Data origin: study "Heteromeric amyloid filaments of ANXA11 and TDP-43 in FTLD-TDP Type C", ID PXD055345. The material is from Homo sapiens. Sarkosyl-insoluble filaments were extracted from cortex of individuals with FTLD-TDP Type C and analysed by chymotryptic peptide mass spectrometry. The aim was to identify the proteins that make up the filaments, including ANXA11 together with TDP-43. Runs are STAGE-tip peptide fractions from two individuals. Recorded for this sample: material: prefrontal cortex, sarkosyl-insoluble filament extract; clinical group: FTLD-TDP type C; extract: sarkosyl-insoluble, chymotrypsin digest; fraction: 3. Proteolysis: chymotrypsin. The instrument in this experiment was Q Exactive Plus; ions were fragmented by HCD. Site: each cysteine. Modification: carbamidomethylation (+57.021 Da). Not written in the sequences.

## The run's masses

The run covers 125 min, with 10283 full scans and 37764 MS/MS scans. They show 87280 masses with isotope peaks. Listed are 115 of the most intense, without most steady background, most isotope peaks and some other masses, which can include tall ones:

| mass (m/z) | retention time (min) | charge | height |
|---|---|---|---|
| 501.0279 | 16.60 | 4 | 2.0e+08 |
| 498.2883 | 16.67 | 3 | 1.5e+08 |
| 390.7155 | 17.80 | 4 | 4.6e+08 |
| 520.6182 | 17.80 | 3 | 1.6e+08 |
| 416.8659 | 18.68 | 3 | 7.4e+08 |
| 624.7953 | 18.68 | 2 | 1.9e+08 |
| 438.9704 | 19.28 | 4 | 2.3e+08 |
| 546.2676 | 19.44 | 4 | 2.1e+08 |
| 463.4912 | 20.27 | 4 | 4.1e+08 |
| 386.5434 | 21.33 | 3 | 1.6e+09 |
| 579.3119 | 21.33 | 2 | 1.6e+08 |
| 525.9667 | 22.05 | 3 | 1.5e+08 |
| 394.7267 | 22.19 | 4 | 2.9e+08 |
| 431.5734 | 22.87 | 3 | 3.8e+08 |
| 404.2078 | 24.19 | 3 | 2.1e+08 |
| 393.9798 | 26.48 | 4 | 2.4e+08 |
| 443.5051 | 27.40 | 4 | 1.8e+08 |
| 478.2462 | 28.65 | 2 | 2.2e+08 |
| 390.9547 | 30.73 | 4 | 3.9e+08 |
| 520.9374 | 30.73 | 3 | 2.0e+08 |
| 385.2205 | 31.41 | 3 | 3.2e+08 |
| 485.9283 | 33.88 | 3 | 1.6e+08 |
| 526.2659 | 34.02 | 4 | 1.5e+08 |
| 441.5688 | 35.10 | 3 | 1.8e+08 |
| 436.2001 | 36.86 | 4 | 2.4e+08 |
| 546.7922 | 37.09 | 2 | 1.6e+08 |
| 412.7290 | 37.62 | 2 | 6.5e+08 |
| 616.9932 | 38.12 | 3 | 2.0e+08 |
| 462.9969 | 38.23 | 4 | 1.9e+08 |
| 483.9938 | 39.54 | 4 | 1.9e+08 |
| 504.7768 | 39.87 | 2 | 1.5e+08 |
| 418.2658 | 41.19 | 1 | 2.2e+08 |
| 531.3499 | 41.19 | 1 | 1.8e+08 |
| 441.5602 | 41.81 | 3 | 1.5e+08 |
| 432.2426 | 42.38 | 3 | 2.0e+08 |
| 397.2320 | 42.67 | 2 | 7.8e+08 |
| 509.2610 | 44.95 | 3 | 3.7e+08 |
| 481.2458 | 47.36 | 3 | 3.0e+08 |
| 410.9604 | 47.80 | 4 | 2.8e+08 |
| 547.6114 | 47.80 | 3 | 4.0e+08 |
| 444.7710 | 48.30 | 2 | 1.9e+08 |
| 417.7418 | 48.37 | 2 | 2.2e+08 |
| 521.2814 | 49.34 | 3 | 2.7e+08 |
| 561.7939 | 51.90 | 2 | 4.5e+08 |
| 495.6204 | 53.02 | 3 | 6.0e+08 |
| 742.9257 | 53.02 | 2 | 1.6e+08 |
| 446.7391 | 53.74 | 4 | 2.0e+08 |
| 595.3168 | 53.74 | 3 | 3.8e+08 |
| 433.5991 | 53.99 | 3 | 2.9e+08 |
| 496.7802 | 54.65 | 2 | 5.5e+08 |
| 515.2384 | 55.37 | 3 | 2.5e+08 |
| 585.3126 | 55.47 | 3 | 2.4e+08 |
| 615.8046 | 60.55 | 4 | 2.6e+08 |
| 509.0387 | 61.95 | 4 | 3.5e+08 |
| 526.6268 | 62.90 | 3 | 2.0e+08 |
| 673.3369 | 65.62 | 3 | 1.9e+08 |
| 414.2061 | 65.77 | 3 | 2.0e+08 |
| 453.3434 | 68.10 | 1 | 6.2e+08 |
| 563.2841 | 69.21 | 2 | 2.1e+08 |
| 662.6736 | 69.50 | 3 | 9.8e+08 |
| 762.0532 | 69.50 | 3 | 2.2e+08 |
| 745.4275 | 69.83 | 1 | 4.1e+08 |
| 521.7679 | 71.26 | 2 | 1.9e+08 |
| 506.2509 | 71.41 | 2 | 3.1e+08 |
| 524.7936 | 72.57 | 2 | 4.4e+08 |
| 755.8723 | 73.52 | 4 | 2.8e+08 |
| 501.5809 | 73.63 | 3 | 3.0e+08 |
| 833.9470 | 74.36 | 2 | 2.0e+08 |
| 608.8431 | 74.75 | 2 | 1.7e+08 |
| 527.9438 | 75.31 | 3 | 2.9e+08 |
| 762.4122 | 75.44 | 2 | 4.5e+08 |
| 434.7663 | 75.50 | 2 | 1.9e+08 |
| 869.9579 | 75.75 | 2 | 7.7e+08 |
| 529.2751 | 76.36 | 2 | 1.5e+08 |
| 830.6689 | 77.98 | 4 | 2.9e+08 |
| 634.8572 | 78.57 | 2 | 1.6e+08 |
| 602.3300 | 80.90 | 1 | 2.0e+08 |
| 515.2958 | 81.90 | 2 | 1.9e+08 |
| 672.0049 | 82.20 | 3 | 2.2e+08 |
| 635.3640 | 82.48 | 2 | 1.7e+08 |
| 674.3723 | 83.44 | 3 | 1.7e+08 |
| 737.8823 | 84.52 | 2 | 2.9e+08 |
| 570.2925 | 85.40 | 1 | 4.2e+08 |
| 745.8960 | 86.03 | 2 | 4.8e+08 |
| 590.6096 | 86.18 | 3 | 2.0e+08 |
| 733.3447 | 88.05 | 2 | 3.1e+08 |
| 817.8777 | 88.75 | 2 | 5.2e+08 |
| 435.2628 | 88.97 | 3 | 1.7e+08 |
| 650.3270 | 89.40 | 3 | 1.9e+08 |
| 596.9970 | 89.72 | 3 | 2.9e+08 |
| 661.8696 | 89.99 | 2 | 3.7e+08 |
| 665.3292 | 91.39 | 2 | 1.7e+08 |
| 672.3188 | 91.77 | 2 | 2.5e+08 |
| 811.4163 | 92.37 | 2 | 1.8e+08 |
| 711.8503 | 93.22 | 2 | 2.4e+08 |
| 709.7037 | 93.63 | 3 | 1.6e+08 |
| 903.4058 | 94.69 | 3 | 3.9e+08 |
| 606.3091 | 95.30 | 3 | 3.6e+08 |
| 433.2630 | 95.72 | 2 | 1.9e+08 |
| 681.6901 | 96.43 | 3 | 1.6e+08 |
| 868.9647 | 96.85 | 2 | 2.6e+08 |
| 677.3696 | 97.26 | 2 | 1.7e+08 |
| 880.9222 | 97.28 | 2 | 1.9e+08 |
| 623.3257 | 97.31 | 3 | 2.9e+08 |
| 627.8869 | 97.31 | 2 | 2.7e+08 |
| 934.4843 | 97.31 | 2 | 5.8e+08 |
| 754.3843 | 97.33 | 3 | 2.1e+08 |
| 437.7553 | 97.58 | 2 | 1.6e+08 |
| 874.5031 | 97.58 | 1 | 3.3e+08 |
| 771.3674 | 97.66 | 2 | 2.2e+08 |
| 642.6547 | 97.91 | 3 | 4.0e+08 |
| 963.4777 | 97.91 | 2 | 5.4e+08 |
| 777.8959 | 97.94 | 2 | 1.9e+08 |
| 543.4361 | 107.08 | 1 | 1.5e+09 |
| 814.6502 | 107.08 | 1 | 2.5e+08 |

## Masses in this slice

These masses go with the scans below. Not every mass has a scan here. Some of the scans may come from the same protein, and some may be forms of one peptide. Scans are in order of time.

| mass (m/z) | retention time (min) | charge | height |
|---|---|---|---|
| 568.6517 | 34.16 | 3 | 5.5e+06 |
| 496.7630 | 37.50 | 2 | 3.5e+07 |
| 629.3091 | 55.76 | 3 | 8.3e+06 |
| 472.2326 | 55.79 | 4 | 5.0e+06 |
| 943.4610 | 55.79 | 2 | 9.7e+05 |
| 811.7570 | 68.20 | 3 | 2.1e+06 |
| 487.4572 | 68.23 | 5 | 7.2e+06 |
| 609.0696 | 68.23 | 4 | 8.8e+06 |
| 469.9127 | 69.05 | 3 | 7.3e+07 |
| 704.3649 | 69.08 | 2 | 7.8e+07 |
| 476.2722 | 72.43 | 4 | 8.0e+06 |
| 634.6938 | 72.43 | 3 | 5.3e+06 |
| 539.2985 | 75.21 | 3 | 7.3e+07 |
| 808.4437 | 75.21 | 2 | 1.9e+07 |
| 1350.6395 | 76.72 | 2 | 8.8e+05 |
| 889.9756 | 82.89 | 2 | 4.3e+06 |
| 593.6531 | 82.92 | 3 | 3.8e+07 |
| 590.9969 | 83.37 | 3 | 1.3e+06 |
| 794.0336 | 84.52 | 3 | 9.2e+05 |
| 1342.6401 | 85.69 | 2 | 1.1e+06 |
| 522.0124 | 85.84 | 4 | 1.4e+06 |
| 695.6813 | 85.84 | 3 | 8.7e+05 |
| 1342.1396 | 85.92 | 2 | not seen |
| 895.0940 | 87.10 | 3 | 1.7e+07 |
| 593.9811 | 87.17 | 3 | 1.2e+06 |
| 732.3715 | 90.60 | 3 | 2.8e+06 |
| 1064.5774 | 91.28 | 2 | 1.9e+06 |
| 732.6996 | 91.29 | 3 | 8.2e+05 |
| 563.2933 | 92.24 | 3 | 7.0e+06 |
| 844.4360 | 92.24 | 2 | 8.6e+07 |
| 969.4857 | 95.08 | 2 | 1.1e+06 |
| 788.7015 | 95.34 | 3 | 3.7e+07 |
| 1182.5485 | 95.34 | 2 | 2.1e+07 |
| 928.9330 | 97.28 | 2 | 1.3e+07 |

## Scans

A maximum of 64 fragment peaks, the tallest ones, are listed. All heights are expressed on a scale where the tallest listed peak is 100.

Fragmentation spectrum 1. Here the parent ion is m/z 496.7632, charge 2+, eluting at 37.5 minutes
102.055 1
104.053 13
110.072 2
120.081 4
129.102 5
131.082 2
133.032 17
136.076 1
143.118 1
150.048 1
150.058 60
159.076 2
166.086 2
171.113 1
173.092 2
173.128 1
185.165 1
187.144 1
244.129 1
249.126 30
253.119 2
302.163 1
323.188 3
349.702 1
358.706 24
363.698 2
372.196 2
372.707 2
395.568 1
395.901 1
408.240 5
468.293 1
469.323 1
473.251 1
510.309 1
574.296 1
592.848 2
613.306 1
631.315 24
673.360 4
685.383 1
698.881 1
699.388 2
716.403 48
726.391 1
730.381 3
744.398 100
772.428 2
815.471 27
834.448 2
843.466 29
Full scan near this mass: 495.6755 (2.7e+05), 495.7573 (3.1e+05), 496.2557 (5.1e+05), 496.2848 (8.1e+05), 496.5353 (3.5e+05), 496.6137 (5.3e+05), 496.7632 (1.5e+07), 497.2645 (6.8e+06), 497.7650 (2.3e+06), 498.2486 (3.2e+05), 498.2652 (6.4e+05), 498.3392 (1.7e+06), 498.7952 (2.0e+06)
Interpreted peaks:
b8	744.398
y1	150.058
a8	716.403
y2	249.126
b9	843.466
a9	815.471
b7	631.315
imm(M)	104.053
b2	159.076
b4	372.196
y8	834.448
b8 2+	372.707
a2	131.082
b8-H2O 2+	363.698
b6	574.296
internal-GI	171.113
internal-GI-CO	143.118
b5	473.251
b8-H2O	726.391
b7-H2O	613.306
Peptide call: ASGRTTGIVM (prob. 99%)

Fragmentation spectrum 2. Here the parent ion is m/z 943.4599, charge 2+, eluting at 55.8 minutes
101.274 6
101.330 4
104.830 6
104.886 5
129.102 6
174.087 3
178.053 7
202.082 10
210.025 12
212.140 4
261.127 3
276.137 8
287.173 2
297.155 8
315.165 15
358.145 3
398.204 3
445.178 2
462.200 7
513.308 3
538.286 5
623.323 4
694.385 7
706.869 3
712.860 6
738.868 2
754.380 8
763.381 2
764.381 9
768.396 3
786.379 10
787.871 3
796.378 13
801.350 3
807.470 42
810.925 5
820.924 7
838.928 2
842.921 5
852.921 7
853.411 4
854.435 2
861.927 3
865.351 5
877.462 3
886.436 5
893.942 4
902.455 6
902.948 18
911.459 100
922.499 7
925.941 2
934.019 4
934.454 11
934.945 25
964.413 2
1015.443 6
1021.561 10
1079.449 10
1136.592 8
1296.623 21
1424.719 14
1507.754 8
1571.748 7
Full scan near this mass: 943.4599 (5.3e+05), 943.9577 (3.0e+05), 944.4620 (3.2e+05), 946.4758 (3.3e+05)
Interpreted peaks:
precursor-CH4SO 2+	911.459
y6	807.470
precursor-NH3 2+	934.945
y10	1296.623
b3	315.165
y11	1424.719
b13 2+	796.378
precursor-H2O 2+	934.454
y8	1021.561
b2	202.082
y12 2+	786.379
b9	1079.449
y12-CH4SO 2+	754.380
y9	1136.592
internal-M(ox)K	276.137
b3-H2O	297.155
y12-CH4SO	1507.754
b14 2+	852.921
y5	694.385
b4	462.200
y7	922.499
y12	1571.748
b9-CH4SO	1015.443
y11 2+	712.860
b7	865.351
y4	538.286
y14 2+	886.436
y13 2+	842.921
y13-CH4SO 2+	810.925
a2	174.087
b7-CH4SO	801.350
b13-NH3 2+	787.871
b4-CH4SO	398.204
internal-IM(ox)	261.127
b12 2+	738.868
y14-CH4SO 2+	854.435
b8	964.413
a3	287.173
b4-NH3	445.178
Peptide call: NSIM(ox)KCDVDIRKDLY (prob. 99%)

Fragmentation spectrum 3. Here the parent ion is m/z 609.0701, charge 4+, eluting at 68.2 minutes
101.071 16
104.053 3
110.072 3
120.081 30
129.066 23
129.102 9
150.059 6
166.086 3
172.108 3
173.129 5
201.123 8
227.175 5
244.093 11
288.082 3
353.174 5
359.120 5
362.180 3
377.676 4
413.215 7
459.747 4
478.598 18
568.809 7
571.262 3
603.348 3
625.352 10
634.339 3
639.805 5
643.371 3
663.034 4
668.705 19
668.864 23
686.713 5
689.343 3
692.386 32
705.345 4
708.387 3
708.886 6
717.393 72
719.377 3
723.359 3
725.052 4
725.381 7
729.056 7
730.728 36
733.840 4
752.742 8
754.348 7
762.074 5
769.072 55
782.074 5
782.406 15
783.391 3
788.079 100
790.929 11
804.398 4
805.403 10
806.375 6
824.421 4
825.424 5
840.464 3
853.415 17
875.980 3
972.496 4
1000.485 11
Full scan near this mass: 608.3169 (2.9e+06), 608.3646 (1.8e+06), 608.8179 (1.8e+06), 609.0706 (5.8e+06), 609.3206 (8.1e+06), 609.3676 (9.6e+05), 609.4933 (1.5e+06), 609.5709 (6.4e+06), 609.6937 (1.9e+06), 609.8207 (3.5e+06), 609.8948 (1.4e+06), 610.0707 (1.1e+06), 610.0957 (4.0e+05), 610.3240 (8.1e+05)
Interpreted peaks:
y22 3+	788.079
y13 2+	717.393
y21 3+	769.072
y20 3+	730.728
y19 3+	692.386
imm(F)	120.081
b2	129.066
y12 2+	668.864
y18 3+	668.705
y13 3+	478.598
b9	853.415
a2	101.071
y14 2+	790.929
b10	1000.485
b3	244.093
y11 2+	625.352
internal-SI	201.123
y10 2+	568.809
b8	754.348
b21 3+	729.056
y1	150.059
y13-NH3 2+	708.886
a9	825.424
b4	359.120
b22 3+	762.074
internal-SI-CO	173.129
b8 2+	377.676
a10	972.496
y7	824.421
internal-GDD	288.082
y16 2+	875.980
imm(M)	104.053
y15 2+	840.464
imm(H)	110.072
y13-H2O 2+	708.387
y5	571.262
Peptide call: AGDDAPRAVFPSIVGRPRHQGVM (prob. 99%)

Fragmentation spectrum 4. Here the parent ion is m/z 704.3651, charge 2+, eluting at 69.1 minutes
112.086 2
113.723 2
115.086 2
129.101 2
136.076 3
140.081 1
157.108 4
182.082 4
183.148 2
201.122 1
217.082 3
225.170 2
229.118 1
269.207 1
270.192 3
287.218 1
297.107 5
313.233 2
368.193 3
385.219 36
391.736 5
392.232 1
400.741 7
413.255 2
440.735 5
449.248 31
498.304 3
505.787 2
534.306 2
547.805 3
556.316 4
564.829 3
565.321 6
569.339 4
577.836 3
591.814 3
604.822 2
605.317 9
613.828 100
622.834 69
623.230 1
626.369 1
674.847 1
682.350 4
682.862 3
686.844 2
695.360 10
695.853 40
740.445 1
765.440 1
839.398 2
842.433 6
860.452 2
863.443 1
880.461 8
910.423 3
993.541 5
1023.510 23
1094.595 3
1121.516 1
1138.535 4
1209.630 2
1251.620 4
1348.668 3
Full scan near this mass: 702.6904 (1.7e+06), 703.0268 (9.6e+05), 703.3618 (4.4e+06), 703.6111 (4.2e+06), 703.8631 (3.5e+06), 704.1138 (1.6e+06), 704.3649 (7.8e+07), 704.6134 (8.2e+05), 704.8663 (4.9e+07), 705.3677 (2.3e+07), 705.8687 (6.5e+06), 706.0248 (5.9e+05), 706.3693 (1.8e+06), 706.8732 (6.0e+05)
Interpreted peaks:
b11 2+	613.828
precursor-NH3 2+	695.853
b3	385.219
b8 2+	449.248
y9	1023.510
precursor-H2O 2+	695.360
b11-NH3 2+	605.317
b8-NH3	880.461
b7 2+	391.736
y2	297.107
b8-NH3 2+	440.735
b9-NH3	993.541
b5	569.339
b10 2+	556.316
y11	1251.620
y10	1138.535
y1	182.082
b10-NH3 2+	547.805
b4	498.304
imm(Y)	136.076
b3-NH3	368.193
b2	270.192
b10-NH3	1094.595
y8	910.423
internal-TD	217.082
b9 2+	505.787
b11-H2O 2+	604.822
y7	839.398
b11-NH3	1209.630
imm(R-NH3)	112.086
b7-NH3	765.440
b6	626.369
y10-NH3	1121.516
internal-LD-CO	201.122
internal-LD	229.118
Peptide call: RLDLAGRDLTDY (prob. 99%)

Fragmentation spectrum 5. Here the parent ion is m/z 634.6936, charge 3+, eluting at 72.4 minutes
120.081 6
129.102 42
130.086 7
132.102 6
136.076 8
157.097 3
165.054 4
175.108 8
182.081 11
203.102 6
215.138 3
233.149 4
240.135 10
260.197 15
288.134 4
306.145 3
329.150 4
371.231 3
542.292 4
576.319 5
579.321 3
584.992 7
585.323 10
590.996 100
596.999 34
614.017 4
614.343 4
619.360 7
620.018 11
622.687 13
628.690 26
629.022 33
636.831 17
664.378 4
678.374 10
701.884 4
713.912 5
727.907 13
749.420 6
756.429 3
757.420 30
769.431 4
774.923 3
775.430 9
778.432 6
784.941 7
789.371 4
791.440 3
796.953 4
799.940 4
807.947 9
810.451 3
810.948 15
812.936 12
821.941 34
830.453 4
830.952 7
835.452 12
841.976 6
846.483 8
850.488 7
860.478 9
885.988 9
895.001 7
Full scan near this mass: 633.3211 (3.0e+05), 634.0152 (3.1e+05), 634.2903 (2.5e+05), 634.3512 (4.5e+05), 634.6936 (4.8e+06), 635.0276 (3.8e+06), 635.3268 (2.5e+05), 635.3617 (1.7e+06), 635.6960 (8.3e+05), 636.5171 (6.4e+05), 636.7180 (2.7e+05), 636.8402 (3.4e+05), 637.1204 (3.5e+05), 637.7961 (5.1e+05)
Interpreted peaks:
b14 2+	821.941
precursor-NH3 3+	629.022
b13 2+	757.420
precursor-H2O 3+	628.690
b11 2+	636.831
y2	260.197
b14-H2O 2+	812.936
b15 2+	885.988
a2	175.108
y14 2+	850.488
b2	203.102
y14-NH3 2+	841.976
y1	132.102
b7	789.371
b10 2+	579.321
y3-H2O	371.231
Peptide call: TTTAEREIVRDIKEKL (prob. 90%)

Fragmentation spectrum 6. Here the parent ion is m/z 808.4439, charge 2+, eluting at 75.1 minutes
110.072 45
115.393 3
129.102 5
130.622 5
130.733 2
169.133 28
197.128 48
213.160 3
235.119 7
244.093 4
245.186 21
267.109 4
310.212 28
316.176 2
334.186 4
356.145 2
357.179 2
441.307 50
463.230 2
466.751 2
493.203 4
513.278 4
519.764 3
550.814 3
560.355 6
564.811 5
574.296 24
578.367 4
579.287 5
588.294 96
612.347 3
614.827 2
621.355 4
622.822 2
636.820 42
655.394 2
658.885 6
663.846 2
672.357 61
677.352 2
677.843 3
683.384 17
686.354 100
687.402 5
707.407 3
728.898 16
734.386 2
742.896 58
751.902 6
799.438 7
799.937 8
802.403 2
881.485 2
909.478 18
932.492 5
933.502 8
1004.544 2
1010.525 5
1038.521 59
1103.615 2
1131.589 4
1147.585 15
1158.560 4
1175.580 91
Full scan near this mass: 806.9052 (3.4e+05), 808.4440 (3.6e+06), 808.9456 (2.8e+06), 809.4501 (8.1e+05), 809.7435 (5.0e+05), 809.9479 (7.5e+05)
Interpreted peaks:
b12 2+	686.354
b10 2+	588.294
b10	1175.580
b9	1038.521
b13 2+	742.896
y4	441.307
internal-PV	197.128
imm(H)	110.072
b11 2+	636.820
internal-PV-CO	169.133
internal-PVL	310.212
y2	245.186
b8	909.478
b6	683.384
a10	1147.585
y8	933.502
precursor-NH3 2+	799.937
precursor-H2O 2+	799.438
internal-HP	235.119
a9	1010.525
b10-H2O 2+	579.287
y5	578.367
b4	513.278
b2	244.093
b10-NH3	1158.560
internal-EH	267.109
internal-HPV	334.186
internal-PEEH	493.203
y11-H2O 2+	621.355
b12-NH3 2+	677.843
b5	612.347
internal-VL	213.160
y6	707.407
b9 2+	519.764
y9	1004.544
a8	881.485
b12-H2O 2+	677.352
b13-NH3 2+	734.386
y10	1103.615
internal-PEE	356.145
b3	357.179
internal-EHPV	463.230
Peptide call: NELRVAPEEHPVLL (prob. 99%)

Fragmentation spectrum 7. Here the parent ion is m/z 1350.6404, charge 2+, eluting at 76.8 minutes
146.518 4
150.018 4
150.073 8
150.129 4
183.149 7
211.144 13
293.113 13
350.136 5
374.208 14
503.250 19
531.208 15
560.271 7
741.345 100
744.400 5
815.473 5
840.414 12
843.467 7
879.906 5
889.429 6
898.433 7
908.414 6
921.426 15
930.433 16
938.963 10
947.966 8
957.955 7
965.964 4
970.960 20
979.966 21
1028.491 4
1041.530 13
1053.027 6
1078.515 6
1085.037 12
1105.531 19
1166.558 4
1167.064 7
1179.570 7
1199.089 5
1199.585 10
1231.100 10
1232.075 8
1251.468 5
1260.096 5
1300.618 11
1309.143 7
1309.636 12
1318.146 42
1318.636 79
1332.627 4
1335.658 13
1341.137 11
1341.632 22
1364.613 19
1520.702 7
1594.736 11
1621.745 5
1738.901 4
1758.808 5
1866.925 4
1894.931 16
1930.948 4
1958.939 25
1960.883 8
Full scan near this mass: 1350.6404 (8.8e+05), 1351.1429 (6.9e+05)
Interpreted peaks:
y6	741.345
b20	1958.939
precursor-NH3 2+	1341.632
b20 2+	979.966
b20-H2O 2+	970.960
b11	1105.531
internal-PIYE	503.250
b14	1364.613
b19 2+	930.433
b20-CH4SO	1894.931
b19-H2O 2+	921.426
y4	531.208
internal-PIY	374.208
internal-PI	211.144
internal-YE	293.113
b11-CH4SO	1041.530
y12	1335.658
y7	840.414
b22 2+	1085.037
precursor-H2O 2+	1341.137
b14-CH4SO	1300.618
y15	1594.736
internal-PIYEG	560.271
b16	1520.702
internal-PI-CO	183.149
b9	843.467
b23 2+ M+1	1167.064
y10	1179.570
y9	1078.515
b8	744.400
a9	815.473
b18 2+	879.906
y3-H2O	350.136
b17	1621.745
b18	1758.808
b23 2+	1166.558
b21 2+	1028.491
Peptide call: ASGRTTGIVM(ox)DSGDGVTHTVPIYEGY as its M+1 isotope (prob. 99%)

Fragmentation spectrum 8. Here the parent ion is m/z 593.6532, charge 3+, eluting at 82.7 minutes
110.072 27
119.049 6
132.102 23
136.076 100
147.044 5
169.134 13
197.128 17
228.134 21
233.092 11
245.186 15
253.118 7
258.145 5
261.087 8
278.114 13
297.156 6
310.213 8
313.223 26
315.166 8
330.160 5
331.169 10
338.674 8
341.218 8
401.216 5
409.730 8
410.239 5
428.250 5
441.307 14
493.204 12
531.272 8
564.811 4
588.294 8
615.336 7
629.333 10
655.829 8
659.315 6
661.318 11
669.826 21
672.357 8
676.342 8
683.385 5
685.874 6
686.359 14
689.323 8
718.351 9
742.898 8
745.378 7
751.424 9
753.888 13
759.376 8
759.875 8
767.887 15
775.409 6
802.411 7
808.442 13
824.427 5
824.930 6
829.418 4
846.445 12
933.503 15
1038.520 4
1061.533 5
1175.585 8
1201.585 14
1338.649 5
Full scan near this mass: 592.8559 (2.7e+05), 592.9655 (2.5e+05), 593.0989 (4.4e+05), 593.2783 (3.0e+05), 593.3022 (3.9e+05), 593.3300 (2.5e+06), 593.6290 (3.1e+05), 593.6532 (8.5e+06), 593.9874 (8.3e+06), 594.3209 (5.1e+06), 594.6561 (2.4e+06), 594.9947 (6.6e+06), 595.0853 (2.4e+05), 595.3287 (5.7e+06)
Relative to scan 6, the neutral mass is about 163.06 Da heavier. Shared peaks include that scan's y2, y4 and y8. Moved by the same mass: scan 6's b4 to 676.342 (b5 here), b5 to 775.409 (b6 here), b6 to 846.445 (b7 here), b9 to 1201.585 (b10 here), b10 to 1338.649 (b11 here).
Interpreted peaks:
imm(Y)	136.076
imm(H)	110.072
y1	132.102
b11 2+	669.826
internal-PV	197.128
y8	933.503
y2	245.186
b13 2+	767.887
y4	441.307
b10	1201.585
b2	278.114
y14 2+	808.442
internal-PV-CO	169.134
b7	846.445
internal-PEEH	493.204
b11-NH3 2+	661.318
y13 2+	751.424
b12 2+	718.351
b5 2+	338.674
internal-PVL	310.213
b2-NH3	261.087
internal-PEEHPV	689.323
b13-NH3 2+ M+1	759.875
b5	676.342
b13-NH3 2+	759.376
b6	775.409
b14 2+ M+1	824.930
b5-NH3	659.315
b14 2+	824.427
b11	1338.649
b5-NH3 2+	330.160
b7-NH3	829.418
Peptide call: YNELRVAPEEHPVLL (prob. 99%)

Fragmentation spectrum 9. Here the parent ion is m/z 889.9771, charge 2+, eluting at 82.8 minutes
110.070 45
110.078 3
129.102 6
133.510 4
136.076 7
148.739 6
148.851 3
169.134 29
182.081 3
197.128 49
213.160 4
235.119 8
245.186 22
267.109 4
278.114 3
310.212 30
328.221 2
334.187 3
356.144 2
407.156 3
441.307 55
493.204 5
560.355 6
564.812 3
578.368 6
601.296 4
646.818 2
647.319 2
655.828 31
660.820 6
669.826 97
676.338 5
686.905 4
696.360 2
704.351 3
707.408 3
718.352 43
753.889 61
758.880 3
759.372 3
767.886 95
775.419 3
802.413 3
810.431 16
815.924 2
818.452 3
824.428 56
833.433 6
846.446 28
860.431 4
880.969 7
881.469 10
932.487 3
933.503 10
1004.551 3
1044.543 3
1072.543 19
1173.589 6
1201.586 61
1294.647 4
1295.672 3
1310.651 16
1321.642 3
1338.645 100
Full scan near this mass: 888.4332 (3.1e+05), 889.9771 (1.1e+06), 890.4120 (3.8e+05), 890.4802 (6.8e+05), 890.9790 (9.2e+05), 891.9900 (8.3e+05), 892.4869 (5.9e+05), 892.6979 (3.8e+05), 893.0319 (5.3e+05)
The same neutral mass as scan 8, at another charge and at about the same time. The peaks in common include scan 8's b11, b11 2+, b12 2+, b13 2+, b14 2+, y2, y4 and y8.
Interpreted peaks:
b11	1338.645
b11 2+	669.826
b13 2+	767.886
b10	1201.586
b14 2+	824.428
y4	441.307
internal-PV	197.128
imm(H)	110.070
b12 2+	718.352
internal-PVL	310.212
internal-PV-CO	169.134
b7	846.446
y2	245.186
b9	1072.543
a11	1310.651
precursor-NH3 2+	881.469
y8	933.503
internal-HP	235.119
precursor-H2O 2+	880.969
imm(Y)	136.076
y5	578.368
a10	1173.589
b11-H2O 2+	660.820
internal-PEEH	493.204
b5	676.338
y12 2+	686.905
b10 2+	601.296
internal-VL	213.160
internal-EH	267.109
b2	278.114
y6	707.408
a7	818.452
b13-NH3 2+	759.372
b3	407.156
internal-HPV	334.187
a9	1044.543
b13-H2O 2+	758.880
internal-PEE	356.144
Peptide call: YNELRVAPEEHPVLL (prob. 99%)

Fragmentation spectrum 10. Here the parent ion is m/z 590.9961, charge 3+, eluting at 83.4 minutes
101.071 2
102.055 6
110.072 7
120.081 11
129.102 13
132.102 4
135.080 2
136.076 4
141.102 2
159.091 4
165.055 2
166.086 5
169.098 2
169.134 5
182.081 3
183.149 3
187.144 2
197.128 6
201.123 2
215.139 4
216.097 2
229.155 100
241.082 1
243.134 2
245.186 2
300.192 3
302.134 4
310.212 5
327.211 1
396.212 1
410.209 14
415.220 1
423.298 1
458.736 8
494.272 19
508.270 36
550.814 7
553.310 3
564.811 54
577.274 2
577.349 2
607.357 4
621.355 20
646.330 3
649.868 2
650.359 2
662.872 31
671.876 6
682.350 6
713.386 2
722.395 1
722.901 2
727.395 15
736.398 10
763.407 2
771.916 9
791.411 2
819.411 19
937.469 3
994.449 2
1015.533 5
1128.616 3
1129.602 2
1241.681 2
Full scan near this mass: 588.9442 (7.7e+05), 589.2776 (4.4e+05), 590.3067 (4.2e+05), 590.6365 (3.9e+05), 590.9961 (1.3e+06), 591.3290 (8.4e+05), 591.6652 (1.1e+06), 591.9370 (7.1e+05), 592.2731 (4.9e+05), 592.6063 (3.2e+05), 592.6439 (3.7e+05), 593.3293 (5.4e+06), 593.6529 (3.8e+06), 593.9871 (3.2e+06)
Interpreted peaks:
y2	229.155
b10 2+	564.811
b9 2+	508.270
b12-H2O 2+	662.872
b11 2+	621.355
b7	819.411
b13-H2O 2+	727.395
b7 2+	410.209
b2-NH3 2+	120.081
b13 2+	736.398
b14 2+	771.916
b8 2+	458.736
imm(H)	110.072
b6	682.350
b12 2+	671.876
imm(E)	102.055
internal-PV	197.128
internal-PV-CO	169.134
internal-PVL	310.212
b9	1015.533
internal-LT	215.139
y1	132.102
internal-TEA	302.134
b5	553.310
y3	300.192
b10	1128.616
internal-AP	169.098
b14-NH3 2+	763.407
internal-LT-CO	187.144
a7	791.411
internal-AP-CO	141.102
internal-LTEA	415.220
b3	327.211
internal-PVLL	423.298
Peptide call: RVAPEEHPVLLTEAPL (prob. 99%)

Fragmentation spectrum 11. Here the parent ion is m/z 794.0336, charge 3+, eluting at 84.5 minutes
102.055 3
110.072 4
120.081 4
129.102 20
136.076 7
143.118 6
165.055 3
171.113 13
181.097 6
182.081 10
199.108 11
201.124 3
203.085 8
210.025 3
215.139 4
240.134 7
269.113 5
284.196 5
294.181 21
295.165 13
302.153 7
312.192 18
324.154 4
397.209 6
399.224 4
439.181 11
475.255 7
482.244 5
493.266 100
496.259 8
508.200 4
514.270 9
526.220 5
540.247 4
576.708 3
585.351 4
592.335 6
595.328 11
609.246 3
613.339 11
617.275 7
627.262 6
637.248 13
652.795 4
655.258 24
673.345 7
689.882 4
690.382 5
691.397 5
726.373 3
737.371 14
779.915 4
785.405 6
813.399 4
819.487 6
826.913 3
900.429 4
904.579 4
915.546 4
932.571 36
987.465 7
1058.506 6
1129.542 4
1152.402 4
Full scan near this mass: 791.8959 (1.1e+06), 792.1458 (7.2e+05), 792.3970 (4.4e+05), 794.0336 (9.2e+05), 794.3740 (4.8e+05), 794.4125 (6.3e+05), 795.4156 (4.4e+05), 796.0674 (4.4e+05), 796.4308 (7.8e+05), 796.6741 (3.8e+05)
Interpreted peaks:
b2	171.113
y3 2+	199.108
y1	182.081
y9	987.465
imm(Y)	136.076
a2	143.118
y3	397.209
y10	1058.506
b3	284.196
y2	269.113
imm(F)	120.081
y7	813.399
b4	399.224
y8	900.429
y11	1129.542
imm(E)	102.055
y6	726.373
Peptide call: VALDFEQEM(ox)ATAASSSSLEKSY (prob. 99%)

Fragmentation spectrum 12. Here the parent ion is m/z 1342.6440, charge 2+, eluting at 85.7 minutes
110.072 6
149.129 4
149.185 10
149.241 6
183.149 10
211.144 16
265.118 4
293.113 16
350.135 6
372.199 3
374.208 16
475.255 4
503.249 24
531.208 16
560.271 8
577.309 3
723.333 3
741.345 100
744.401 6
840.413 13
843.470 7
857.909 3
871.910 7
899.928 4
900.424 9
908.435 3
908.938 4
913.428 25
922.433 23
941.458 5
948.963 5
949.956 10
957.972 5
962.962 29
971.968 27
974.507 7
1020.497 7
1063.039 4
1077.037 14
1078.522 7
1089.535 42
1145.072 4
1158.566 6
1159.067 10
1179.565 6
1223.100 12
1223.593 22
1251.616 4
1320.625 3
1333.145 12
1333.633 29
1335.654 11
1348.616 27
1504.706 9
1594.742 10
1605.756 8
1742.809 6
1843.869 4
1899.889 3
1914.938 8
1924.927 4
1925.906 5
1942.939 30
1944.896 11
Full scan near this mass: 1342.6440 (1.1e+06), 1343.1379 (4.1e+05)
Interpreted peaks:
y6	741.345
b11	1089.535
b20	1942.939
precursor-NH3 2+	1333.633
b20-H2O 2+	962.962
b20 2+	971.968
b14	1348.616
b19-H2O 2+	913.428
internal-PIYE	503.249
b19 2+	922.433
b24 2+ M+1	1223.593
y4	531.208
internal-PIY	374.208
internal-YE	293.113
internal-PI	211.144
b22 2+	1077.037
y7	840.413
precursor-H2O 2+	1333.145
b24 2+	1223.100
y12	1335.654
internal-PI-CO	183.149
y15	1594.742
b23 2+ M+1	1159.067
b16	1504.706
b17	1605.756
internal-PIYEG	560.271
a20	1914.938
b9	843.470
y9	1078.522
b18 2+	871.910
b21 2+	1020.497
b10	974.507
b18	1742.809
b8	744.401
imm(H)	110.072
y10	1179.565
y3-H2O	350.135
b23 2+	1158.566
y8	941.458
b20-NH3	1925.906
internal-YE-CO	265.118
b19	1843.869
b20-H2O	1924.927
y6-H2O	723.333
a14	1320.625
b4	372.199
Peptide call: ASGRTTGIVMDSGDGVTHTVPIYEGY as its M+1 isotope (prob. 99%)

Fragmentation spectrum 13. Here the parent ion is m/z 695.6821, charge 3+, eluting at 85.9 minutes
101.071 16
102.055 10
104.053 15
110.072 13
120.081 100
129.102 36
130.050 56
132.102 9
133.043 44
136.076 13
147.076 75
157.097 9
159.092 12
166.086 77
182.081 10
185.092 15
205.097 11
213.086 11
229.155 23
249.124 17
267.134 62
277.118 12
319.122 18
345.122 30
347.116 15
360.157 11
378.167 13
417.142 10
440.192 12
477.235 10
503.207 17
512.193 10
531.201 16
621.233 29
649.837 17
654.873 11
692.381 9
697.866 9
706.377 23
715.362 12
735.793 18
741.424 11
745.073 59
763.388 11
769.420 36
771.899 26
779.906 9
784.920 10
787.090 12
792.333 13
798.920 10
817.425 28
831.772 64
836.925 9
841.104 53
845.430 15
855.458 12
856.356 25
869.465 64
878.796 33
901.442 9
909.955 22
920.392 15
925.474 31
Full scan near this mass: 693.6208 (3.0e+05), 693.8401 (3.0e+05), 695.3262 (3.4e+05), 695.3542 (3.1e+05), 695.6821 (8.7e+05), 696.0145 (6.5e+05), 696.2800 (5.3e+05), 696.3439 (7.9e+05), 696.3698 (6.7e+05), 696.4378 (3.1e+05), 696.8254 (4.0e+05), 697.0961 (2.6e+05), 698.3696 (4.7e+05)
Interpreted peaks:
imm(F)	120.081
y1	166.086
y2	267.134
b13 2+	771.899
b12 2+	706.377
b15 2+	909.955
y2-H2O	249.124
b11 2+	649.837
imm(Q)	101.071
b14 2+	845.430
imm(M)	104.053
y3-H2O	378.167
b13-NH3 2+	763.388
imm(E)	102.055
b15-NH3 2+	901.442
b12-NH3 2+	697.866
b14-NH3 2+	836.925
Peptide call: NPKANREKMTQIMFETF (prob. 90%)

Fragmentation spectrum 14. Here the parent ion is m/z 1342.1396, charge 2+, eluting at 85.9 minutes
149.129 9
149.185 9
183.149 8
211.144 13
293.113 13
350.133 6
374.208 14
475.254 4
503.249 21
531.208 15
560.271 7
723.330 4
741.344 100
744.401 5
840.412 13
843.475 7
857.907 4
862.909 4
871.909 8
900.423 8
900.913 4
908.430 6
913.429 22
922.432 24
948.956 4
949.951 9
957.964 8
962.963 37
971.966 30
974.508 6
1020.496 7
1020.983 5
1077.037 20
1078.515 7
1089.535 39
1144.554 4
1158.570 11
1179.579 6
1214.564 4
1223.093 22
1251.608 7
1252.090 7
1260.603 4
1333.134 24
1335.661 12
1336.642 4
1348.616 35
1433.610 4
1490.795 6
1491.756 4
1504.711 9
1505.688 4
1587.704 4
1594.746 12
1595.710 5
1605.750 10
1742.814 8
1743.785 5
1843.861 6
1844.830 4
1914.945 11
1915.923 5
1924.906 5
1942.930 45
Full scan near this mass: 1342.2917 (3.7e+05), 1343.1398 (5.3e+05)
Interpreted peaks:
y6	741.344
b20	1942.930
b11	1089.535
b20-H2O 2+	962.963
b14	1348.616
b20 2+	971.966
b19 2+	922.432
precursor-H2O 2+	1333.134
b19-H2O 2+	913.429
b24 2+	1223.093
internal-PIYE	503.249
b22 2+	1077.037
y4	531.208
internal-PIY	374.208
y7	840.412
internal-YE	293.113
internal-PI	211.144
y12	1335.661
y15	1594.746
a20	1914.945
b23 2+	1158.570
b17	1605.750
b16	1504.711
b18 2+	871.909
internal-PI-CO	183.149
b18	1742.814
internal-PIYEG	560.271
y9	1078.515
b25 2+	1251.608
b21 2+	1020.496
b9	843.475
y3-H2O	350.133
b19	1843.861
y10	1179.579
b10	974.508
b8	744.401
b20-H2O	1924.906
b18-H2O 2+	862.909
y6-H2O	723.330
b24-NH3 2+	1214.564
Peptide call: ASGRTTGIVMDSGDGVTHTVPIYEGY (prob. 99%)

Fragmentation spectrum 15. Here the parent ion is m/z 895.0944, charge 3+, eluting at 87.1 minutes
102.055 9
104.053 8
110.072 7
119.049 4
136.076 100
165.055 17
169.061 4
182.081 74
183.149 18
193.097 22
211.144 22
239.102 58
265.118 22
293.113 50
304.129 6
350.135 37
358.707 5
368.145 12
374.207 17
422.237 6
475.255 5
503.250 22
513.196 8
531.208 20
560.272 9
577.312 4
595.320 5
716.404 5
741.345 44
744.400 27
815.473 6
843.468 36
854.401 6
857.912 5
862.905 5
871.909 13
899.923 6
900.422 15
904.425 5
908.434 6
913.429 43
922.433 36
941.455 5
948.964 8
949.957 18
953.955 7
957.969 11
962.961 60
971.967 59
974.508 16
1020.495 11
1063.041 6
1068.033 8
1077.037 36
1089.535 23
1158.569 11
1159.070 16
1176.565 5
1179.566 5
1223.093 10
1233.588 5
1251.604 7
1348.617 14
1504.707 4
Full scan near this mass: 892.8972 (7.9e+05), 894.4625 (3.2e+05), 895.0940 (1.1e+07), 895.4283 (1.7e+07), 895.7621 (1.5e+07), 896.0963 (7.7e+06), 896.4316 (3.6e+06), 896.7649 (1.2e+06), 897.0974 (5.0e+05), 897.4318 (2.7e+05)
The same neutral mass as scan 14, at another charge. The peaks in common include scan 14's b21 2+, b22 2+, b23 2+, b24 2+, b25 2+, y4, y6 and y10.
Interpreted peaks:
imm(Y)	136.076
y1	182.081
b20-H2O 2+	962.961
b20 2+	971.967
y2	239.102
internal-YE	293.113
y6	741.345
b19-H2O 2+	913.429
y3-H2O	350.135
b19 2+	922.433
b22 2+	1077.037
b9	843.468
b8	744.400
b11	1089.535
internal-YE-CO	265.118
internal-PI	211.144
internal-PIYE	503.250
y4	531.208
internal-PI-CO	183.149
internal-PIY	374.207
b23 2+ M+1	1159.070
b10	974.508
b14	1348.617
b18 2+	871.909
y3	368.145
b21 2+	1020.495
b23 2+	1158.569
b24 2+	1223.093
internal-PIYEG	560.272
imm(E)	102.055
imm(M)	104.053
y4-H2O	513.196
b22-H2O 2+	1068.033
imm(H)	110.072
b25 2+	1251.604
b9 2+	422.237
a9	815.473
b18-H2O 2+	862.905
a8	716.404
y8	941.455
b12	1176.565
y10	1179.566
b13	1233.588
b16	1504.707
Peptide call: ASGRTTGIVMDSGDGVTHTVPIYEGY (prob. 99%)

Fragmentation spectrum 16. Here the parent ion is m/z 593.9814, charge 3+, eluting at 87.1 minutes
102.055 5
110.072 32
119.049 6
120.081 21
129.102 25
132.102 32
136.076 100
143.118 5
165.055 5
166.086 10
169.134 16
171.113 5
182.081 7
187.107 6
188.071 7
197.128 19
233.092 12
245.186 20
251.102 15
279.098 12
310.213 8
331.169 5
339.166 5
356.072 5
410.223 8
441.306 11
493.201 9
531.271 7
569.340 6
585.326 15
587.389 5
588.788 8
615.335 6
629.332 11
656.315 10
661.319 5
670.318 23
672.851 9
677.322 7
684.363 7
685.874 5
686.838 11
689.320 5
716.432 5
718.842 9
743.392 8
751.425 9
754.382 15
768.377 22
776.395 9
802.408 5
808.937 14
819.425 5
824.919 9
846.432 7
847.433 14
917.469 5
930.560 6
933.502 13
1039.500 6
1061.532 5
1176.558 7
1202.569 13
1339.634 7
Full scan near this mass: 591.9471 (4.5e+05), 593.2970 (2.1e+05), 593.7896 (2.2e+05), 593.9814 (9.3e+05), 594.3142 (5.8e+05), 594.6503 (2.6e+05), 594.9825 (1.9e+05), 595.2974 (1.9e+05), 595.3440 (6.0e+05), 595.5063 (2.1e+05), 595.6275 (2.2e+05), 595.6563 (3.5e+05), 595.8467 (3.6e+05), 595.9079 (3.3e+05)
Relative to scan 9, this peptide measures about 0.98 Da heavier. Shared peaks include scan 9's y2, y4 and y8. Shifted by that mass: scan 9's b2 to 279.098, b5 to 677.322, b7 to 847.433, b10 to 1202.569, b11 to 1339.634.
Interpreted peaks:
imm(Y)	136.076
y1	132.102
imm(H)	110.072
b11 2+	670.318
b13 2+	768.377
y2	245.186
internal-PV	197.128
internal-PV-CO	169.134
a2	251.102
b7	847.433
y14 2+	808.937
y8	933.502
b10	1202.569
b2	279.098
y4	441.306
internal-PEEH	493.201
b6	776.395
b14 2+	824.919
b12 2+	718.842
y13 2+	751.425
internal-PVL	310.213
b11	1339.634
b5	677.322
imm(E)	102.055
b11-H2O 2+	661.319
b5 2+	339.166
internal-VA-CO	143.118
internal-VA	171.113
Peptide call: YN(deam)ELRVAPEEHPVLL (prob. 99%)

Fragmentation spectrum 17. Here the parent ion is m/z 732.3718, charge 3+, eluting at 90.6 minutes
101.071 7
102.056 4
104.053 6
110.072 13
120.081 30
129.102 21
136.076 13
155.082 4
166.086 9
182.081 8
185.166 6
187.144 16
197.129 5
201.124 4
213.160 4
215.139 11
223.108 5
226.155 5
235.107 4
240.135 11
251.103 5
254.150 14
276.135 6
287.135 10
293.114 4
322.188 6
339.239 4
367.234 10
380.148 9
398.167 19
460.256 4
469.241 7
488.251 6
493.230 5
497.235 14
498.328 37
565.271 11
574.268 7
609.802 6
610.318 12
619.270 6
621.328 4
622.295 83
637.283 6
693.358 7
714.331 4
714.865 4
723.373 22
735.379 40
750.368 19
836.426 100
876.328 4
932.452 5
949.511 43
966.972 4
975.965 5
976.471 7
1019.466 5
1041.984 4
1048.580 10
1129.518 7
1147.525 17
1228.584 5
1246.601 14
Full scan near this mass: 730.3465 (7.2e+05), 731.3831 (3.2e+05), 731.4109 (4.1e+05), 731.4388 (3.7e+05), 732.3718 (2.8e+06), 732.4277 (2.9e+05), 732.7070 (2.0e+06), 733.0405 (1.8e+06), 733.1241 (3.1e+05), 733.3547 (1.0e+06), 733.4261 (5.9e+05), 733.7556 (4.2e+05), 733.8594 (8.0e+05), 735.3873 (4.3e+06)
Interpreted peaks:
y7	836.426
y5	622.295
y8	949.511
y6	735.379
imm(F)	120.081
y13 2+	723.373
internal-PDGQ	398.167
b6	750.368
b10	1147.525
internal-IT-CO	187.144
b11	1246.601
internal-PDGQV	497.235
imm(Y)	136.076
internal-PDGQVI	610.318
internal-IT	215.139
y4	565.271
b2-H2O	240.135
y9	1048.580
y1	166.086
internal-SYE	380.148
imm(Q)	101.071
b10 2+	574.268
b10-H2O	1129.518
y2	322.188
b5	637.283
internal-VI-CO	185.166
b5-H2O	619.270
internal-IT-H2O	197.129
internal-SYEL	493.230
internal-SY-CO	223.108
b11-H2O	1228.584
internal-SY	251.103
b9	1019.466
internal-YE	293.114
internal-VI	213.160
a1	102.056
y13-NH3 2+	714.865
Peptide call: EKSYELPDGQVITIGNERF (prob. 99%)

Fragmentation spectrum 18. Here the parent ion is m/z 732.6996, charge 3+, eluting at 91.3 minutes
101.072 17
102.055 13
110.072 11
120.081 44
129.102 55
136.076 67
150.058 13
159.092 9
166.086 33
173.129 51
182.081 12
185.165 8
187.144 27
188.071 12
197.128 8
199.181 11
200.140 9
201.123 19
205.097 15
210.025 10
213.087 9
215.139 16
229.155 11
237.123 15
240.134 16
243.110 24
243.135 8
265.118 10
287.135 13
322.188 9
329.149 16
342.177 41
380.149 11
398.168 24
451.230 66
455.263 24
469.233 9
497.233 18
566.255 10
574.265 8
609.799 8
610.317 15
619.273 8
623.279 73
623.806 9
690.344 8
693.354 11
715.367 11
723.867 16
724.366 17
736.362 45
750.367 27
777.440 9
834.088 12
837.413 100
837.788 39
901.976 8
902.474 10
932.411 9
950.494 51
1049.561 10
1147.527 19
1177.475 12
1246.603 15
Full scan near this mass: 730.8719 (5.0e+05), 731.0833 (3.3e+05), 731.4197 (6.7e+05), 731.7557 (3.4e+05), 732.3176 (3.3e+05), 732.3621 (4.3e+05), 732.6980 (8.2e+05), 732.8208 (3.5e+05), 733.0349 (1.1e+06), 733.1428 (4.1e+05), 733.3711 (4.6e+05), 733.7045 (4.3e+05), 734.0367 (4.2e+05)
Compared with scan 17, the neutral mass is about 0.98 Da heavier. The peaks in common include scan 17's b6, b10, b10 2+, b11, y1 and y2. Moved by the same mass: that scan's y4 to 566.255, y5 to 623.279, y6 to 736.362, y7 to 837.413, y8 to 950.494.
Interpreted peaks:
y7	837.413
y5	623.279
imm(Y)	136.076
y3	451.230
y8	950.494
y6	736.362
imm(F)	120.081
y1	166.086
b6	750.367
internal-IT-CO	187.144
internal-PDGQ	398.168
b10	1147.527
internal-PDGQV	497.233
y13 2+ M+1	724.366
imm(Q)	101.072
internal-IT	215.139
y13 2+	723.867
b2-H2O	240.134
internal-PDGQVI	610.317
b11	1246.603
a1	102.055
y4	566.255
y9	1049.561
internal-PD	213.087
b11 2+	623.806
y2	322.188
internal-EL	243.135
b5-H2O	619.273
b10 2+	574.265
internal-IT-H2O	197.128
Peptide call: EKSYELPDGQVITIGN(deam)ERF (prob. 99%)

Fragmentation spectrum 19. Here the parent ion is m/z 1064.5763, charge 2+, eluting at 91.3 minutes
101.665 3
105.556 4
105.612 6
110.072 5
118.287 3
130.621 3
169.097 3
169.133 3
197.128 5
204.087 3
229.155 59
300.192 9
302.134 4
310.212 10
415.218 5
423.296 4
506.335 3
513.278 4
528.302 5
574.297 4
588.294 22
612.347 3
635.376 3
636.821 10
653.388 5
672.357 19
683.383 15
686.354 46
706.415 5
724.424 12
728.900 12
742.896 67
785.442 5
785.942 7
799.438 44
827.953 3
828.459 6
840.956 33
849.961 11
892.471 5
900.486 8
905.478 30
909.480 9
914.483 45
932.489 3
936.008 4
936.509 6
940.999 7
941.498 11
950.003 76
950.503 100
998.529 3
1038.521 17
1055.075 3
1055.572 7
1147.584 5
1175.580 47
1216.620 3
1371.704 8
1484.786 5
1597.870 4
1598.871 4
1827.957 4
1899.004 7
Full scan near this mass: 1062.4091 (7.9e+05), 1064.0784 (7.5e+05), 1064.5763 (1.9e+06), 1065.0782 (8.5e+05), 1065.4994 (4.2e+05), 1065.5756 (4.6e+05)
Interpreted peaks:
b17 2+ M+1	950.503
b17 2+	950.003
b13 2+	742.896
y2	229.155
b10	1175.580
b12 2+	686.354
b16 2+	914.483
b14 2+	799.438
b15-H2O 2+	840.956
b16-H2O 2+	905.478
b10 2+	588.294
b9	1038.521
b6	683.383
b15 2+	849.961
b17-H2O 2+ M+1	941.498
b11 2+	636.821
internal-PVL	310.212
y3	300.192
b8	909.480
b12	1371.704
precursor-NH3 2+	1055.572
b17	1899.004
b17-H2O 2+	940.999
imm(H)	110.072
internal-PVLLTE	653.388
internal-PV	197.128
b13	1484.786
internal-LTEA	415.218
a10	1147.584
internal-PVLL	423.296
b14 M+1	1598.871
b16	1827.957
internal-TEA	302.134
b14	1597.870
b4	513.278
internal-AP	169.097
b18 2+	998.529
b5	612.347
precursor-H2O 2+	1055.075
internal-PV-CO	169.133
Peptide call: NELRVAPEEHPVLLTEAPL as its M+1 isotope (prob. 99%)

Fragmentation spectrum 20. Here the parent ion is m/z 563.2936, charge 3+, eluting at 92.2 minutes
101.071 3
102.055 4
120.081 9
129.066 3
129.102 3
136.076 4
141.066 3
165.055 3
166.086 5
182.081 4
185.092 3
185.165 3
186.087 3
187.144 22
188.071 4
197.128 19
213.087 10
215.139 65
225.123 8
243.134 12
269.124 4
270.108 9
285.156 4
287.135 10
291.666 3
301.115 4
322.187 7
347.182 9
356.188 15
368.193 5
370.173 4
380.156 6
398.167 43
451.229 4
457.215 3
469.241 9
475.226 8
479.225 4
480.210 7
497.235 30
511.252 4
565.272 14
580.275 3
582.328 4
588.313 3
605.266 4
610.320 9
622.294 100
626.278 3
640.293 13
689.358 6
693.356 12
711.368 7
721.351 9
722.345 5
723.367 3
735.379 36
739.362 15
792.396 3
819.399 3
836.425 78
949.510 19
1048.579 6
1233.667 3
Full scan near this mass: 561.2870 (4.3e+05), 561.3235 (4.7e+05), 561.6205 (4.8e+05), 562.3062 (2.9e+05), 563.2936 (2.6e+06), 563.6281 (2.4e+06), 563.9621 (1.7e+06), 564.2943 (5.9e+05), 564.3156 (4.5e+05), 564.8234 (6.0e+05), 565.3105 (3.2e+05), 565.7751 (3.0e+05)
Compared with scan 17, this peptide measures about 507.23 Da lighter. Shared peaks include scan 17's y2, y4, y5, y6, y7, y8, y9 and y13 2+. Shifted by that mass: that scan's b6 to 243.134 (b2 here), b10 to 640.293 (b6 here), b11 to 739.362 (b7 here).
Interpreted peaks:
y5	622.294
y7	836.425
a2	215.139
internal-PDGQ	398.167
y6	735.379
internal-PDGQV	497.235
y8	949.510
b7	739.362
y4	565.272
b6	640.293
b2	243.134
internal-PD	213.087
b7-H2O	721.351
internal-PDGQVI	610.320
internal-PDG	270.108
imm(F)	120.081
b2-H2O	225.123
y2	322.187
a7	711.368
y9	1048.579
y1	166.086
y6 2+	368.193
y5-NH3	605.266
internal-DGQ	301.115
a1	102.055
y3	451.229
internal-GQV	285.156
internal-GQ	186.087
y7-NH3	819.399
internal-PD-CO	185.092
y13 2+	723.367
imm(Q)	101.071
y11	1233.667
internal-GNER	457.215
Peptide call: ELPDGQVITIGNERF (prob. 99%)

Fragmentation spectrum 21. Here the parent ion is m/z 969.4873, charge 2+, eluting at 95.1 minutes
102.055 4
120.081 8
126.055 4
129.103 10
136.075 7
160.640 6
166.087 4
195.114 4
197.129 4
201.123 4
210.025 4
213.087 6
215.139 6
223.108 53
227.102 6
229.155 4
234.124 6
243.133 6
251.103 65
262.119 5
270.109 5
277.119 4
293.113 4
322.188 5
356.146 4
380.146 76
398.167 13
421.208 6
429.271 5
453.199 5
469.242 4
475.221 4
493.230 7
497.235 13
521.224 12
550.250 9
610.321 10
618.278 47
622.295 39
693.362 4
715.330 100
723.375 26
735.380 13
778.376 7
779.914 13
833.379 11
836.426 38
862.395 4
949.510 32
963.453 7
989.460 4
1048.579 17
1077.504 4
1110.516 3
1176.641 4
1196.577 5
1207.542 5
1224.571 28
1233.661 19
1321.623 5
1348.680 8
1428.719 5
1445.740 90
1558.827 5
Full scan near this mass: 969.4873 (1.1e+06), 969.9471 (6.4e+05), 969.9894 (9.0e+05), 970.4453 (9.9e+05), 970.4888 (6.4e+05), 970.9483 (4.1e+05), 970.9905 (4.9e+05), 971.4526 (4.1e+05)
Relative to scan 20, the neutral mass is about 250.10 Da heavier. Shared peaks include scan 20's y2, y5, y6, y7, y8, y9, y11 and y13 2+. Shifted by that mass: scan 20's b2 to 493.230 (b4 here), b7 to 989.460 (b9 here).
Interpreted peaks:
y13	1445.740
b3	380.146
b2	251.103
a2	223.108
y5	622.295
y7	836.426
y8	949.510
y13 2+	723.375
y11	1233.661
y9	1048.579
internal-PDGQ	398.167
internal-PDGQV	497.235
y6	735.380
y14 2+	779.914
internal-PDGQVI	610.321
imm(F)	120.081
y12	1348.680
b4	493.230
imm(Y)	136.075
internal-IT	215.139
internal-EL	243.133
internal-PD	213.087
y14	1558.827
y2	322.188
internal-PDG	270.109
y13-NH3	1428.719
y10	1176.641
internal-YE	293.113
b9	989.460
b4-H2O	475.221
internal-IT-H2O	197.129
imm(E)	102.055
y1	166.087
Peptide call: SYELPDGQVITIGNERF (prob. 99%)

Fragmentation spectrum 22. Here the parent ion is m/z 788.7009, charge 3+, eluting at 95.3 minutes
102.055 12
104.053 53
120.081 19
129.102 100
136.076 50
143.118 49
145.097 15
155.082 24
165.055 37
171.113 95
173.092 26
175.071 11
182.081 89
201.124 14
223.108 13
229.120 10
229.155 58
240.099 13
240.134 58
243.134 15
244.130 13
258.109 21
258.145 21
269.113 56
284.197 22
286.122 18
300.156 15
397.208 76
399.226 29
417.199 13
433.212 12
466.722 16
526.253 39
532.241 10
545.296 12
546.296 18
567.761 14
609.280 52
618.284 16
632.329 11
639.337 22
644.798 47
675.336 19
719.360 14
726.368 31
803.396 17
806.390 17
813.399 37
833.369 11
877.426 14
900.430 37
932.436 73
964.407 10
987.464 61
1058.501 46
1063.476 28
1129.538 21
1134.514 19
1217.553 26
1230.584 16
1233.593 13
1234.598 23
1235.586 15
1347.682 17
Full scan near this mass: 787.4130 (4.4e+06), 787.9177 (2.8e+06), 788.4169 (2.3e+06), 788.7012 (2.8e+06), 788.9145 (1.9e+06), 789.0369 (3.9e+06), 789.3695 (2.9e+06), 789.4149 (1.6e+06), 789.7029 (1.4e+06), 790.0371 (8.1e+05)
Relative to scan 11, this peptide measures about 16.00 Da lighter. Shared peaks include that scan's y2, y3, y6, y7, y8, y9, y10 and y11.
Interpreted peaks:
b2	171.113
y1	182.081
y3	397.208
b8	932.436
y9	987.464
internal-EK-H2O	240.134
y2	269.113
imm(M)	104.053
imm(Y)	136.076
a2	143.118
y10	1058.501
y4	526.253
y7	813.399
y8	900.430
y6	726.368
b4	399.226
b9	1063.476
b11-H2O	1217.553
internal-AT	173.092
internal-AT-H2O	155.082
y5	639.337
b3	284.197
y11	1129.538
internal-EK	258.145
internal-EQ	258.109
b10	1134.514
b6	675.336
imm(F)	120.081
b5	546.296
b7	803.396
y12	1230.584
internal-AT-CO	145.097
internal-ALD	300.156
internal-LE	243.134
internal-SL	201.124
internal-SSLE	417.199
internal-ATA	244.130
internal-EQ-H2O	240.099
imm(E)	102.055
internal-SS	175.071
internal-LD	229.120
Peptide call: VALDFEQEMATAASSSSLEKSY (prob. 99%)

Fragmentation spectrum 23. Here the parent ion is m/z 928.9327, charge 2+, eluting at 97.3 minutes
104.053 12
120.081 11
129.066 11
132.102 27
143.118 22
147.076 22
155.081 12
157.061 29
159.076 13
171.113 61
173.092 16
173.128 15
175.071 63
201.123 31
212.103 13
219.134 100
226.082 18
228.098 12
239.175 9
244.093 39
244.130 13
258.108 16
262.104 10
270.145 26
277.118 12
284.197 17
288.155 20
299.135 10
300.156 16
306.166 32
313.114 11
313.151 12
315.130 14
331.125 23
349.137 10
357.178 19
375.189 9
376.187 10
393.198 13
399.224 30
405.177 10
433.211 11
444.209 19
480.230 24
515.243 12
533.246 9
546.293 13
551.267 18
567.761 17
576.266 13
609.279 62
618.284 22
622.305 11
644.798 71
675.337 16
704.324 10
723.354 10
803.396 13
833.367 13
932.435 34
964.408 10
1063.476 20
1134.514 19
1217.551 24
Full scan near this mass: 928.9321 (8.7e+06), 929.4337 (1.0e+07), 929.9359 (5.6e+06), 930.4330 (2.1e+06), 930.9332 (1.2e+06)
Against scan 22, this peptide measures about 507.23 Da lighter. The peaks in common include that scan's b3, b4, b5, b6, b7, b8, b9 and b10. Shifted by that mass: scan 22's y5 to 132.102 (y1 here), y6 to 219.134 (y2 here), y7 to 306.166 (y3 here), y8 to 393.198 (y4 here), y9 to 480.230 (y5 here).
Interpreted peaks:
y2	219.134
internal-SS	175.071
b2	171.113
internal-SSS-H2O	244.093
b8	932.435
y3	306.166
y2-H2O	201.123
b4	399.224
internal-SS-H2O	157.061
y1	132.102
y5	480.230
b11-H2O	1217.551
a2	143.118
internal-SS-CO	147.076
b9	1063.476
y3-H2O	288.155
b10	1134.514
y6	551.267
b3	284.197
internal-ALD	300.156
internal-EQ	258.108
b6	675.337
internal-AT	173.092
internal-ATA	244.130
b5	546.293
b7	803.396
y4	393.198
internal-AS	159.076
imm(M)	104.053
internal-FE	277.118
internal-AT-H2O	155.081
imm(F)	120.081
y7	622.305
internal-LDF	376.187
internal-FEQ	405.177
internal-SSSS	349.137
internal-SSS	262.104
y8	723.354
y4-H2O	375.189
Peptide call: VALDFEQEMATAASSSSL (prob. 99%)

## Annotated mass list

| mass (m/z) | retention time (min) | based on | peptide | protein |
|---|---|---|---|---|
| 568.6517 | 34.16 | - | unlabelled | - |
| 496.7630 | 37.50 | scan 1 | ASGRTTGIVM | ACTB (or a close relative) |
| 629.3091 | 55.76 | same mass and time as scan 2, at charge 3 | NSIM(ox)KCDVDIRKDLY | ACTB (or a close relative) |
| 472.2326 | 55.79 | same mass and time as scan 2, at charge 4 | NSIM(ox)KCDVDIRKDLY | ACTB (or a close relative) |
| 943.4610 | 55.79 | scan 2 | NSIM(ox)KCDVDIRKDLY | ACTB (or a close relative) |
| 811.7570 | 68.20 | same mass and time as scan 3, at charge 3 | AGDDAPRAVFPSIVGRPRHQGVM | ACTB (or a close relative) |
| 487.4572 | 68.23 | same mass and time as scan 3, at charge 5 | AGDDAPRAVFPSIVGRPRHQGVM | ACTB (or a close relative) |
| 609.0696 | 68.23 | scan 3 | AGDDAPRAVFPSIVGRPRHQGVM | ACTB (or a close relative) |
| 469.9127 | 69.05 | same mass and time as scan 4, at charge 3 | RLDLAGRDLTDY | ACTB (or a close relative) |
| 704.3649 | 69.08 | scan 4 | RLDLAGRDLTDY | ACTB (or a close relative) |
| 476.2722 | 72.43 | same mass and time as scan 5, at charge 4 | TTTAEREIVRDIKEKL | ACTB (or a close relative) |
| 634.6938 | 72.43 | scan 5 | TTTAEREIVRDIKEKL | ACTB (or a close relative) |
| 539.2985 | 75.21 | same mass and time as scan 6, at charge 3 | NELRVAPEEHPVLL | ACTB (or a close relative) |
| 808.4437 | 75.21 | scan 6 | NELRVAPEEHPVLL | ACTB (or a close relative) |
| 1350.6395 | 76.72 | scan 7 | ASGRTTGIVM(ox)DSGDGVTHTVPIYEGY as its M+1 isotope | ACTB (or a close relative) |
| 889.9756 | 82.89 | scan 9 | YNELRVAPEEHPVLL | ACTB (or a close relative) |
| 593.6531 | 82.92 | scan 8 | YNELRVAPEEHPVLL | ACTB (or a close relative) |
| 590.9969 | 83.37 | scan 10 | RVAPEEHPVLLTEAPL | ACTB (or a close relative) |
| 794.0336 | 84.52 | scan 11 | VALDFEQEM(ox)ATAASSSSLEKSY | ACTB (or a close relative) |
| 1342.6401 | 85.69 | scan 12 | ASGRTTGIVMDSGDGVTHTVPIYEGY as its M+1 isotope | ACTB (or a close relative) |
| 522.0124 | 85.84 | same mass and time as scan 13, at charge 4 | NPKANREKMTQIMFETF | ACTB (or a close relative) |
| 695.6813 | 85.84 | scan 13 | NPKANREKMTQIMFETF | ACTB (or a close relative) |
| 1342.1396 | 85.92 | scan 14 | ASGRTTGIVMDSGDGVTHTVPIYEGY | ACTB (or a close relative) |
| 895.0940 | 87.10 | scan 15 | ASGRTTGIVMDSGDGVTHTVPIYEGY | ACTB (or a close relative) |
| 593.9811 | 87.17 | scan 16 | YN(deam)ELRVAPEEHPVLL | ACTB (or a close relative) |
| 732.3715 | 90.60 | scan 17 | EKSYELPDGQVITIGNERF | ACTB (or a close relative) |
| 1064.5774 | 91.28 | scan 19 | NELRVAPEEHPVLLTEAPL as its M+1 isotope | ACTB (or a close relative) |
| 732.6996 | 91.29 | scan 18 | EKSYELPDGQVITIGN(deam)ERF | ACTB (or a close relative) |
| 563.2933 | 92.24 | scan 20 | ELPDGQVITIGNERF | ACTB (or a close relative) |
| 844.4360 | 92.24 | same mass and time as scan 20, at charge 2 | ELPDGQVITIGNERF | ACTB (or a close relative) |
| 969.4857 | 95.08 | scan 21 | SYELPDGQVITIGNERF | ACTB (or a close relative) |
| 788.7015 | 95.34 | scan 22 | VALDFEQEMATAASSSSLEKSY | ACTB (or a close relative) |
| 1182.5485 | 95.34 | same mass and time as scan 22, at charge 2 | VALDFEQEMATAASSSSLEKSY | ACTB (or a close relative) |
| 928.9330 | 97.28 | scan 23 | VALDFEQEMATAASSSSL | ACTB (or a close relative) |

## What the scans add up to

- Scans 1, 2, 3, 4, 5, 6, 7, 8, 9, 10, 11, 12, 13, 14, 15, 16, 17, 18, 19, 20, 21, 22 and 23: 16 peptides of Actin, cytoplasmic 1 (ACTB, P60709). These scans cover residues 22-44, 91-127, 144-169, 177-188, 201-216, 219-255 and 280-294 of its 375 residues. Each could also come from a close relative.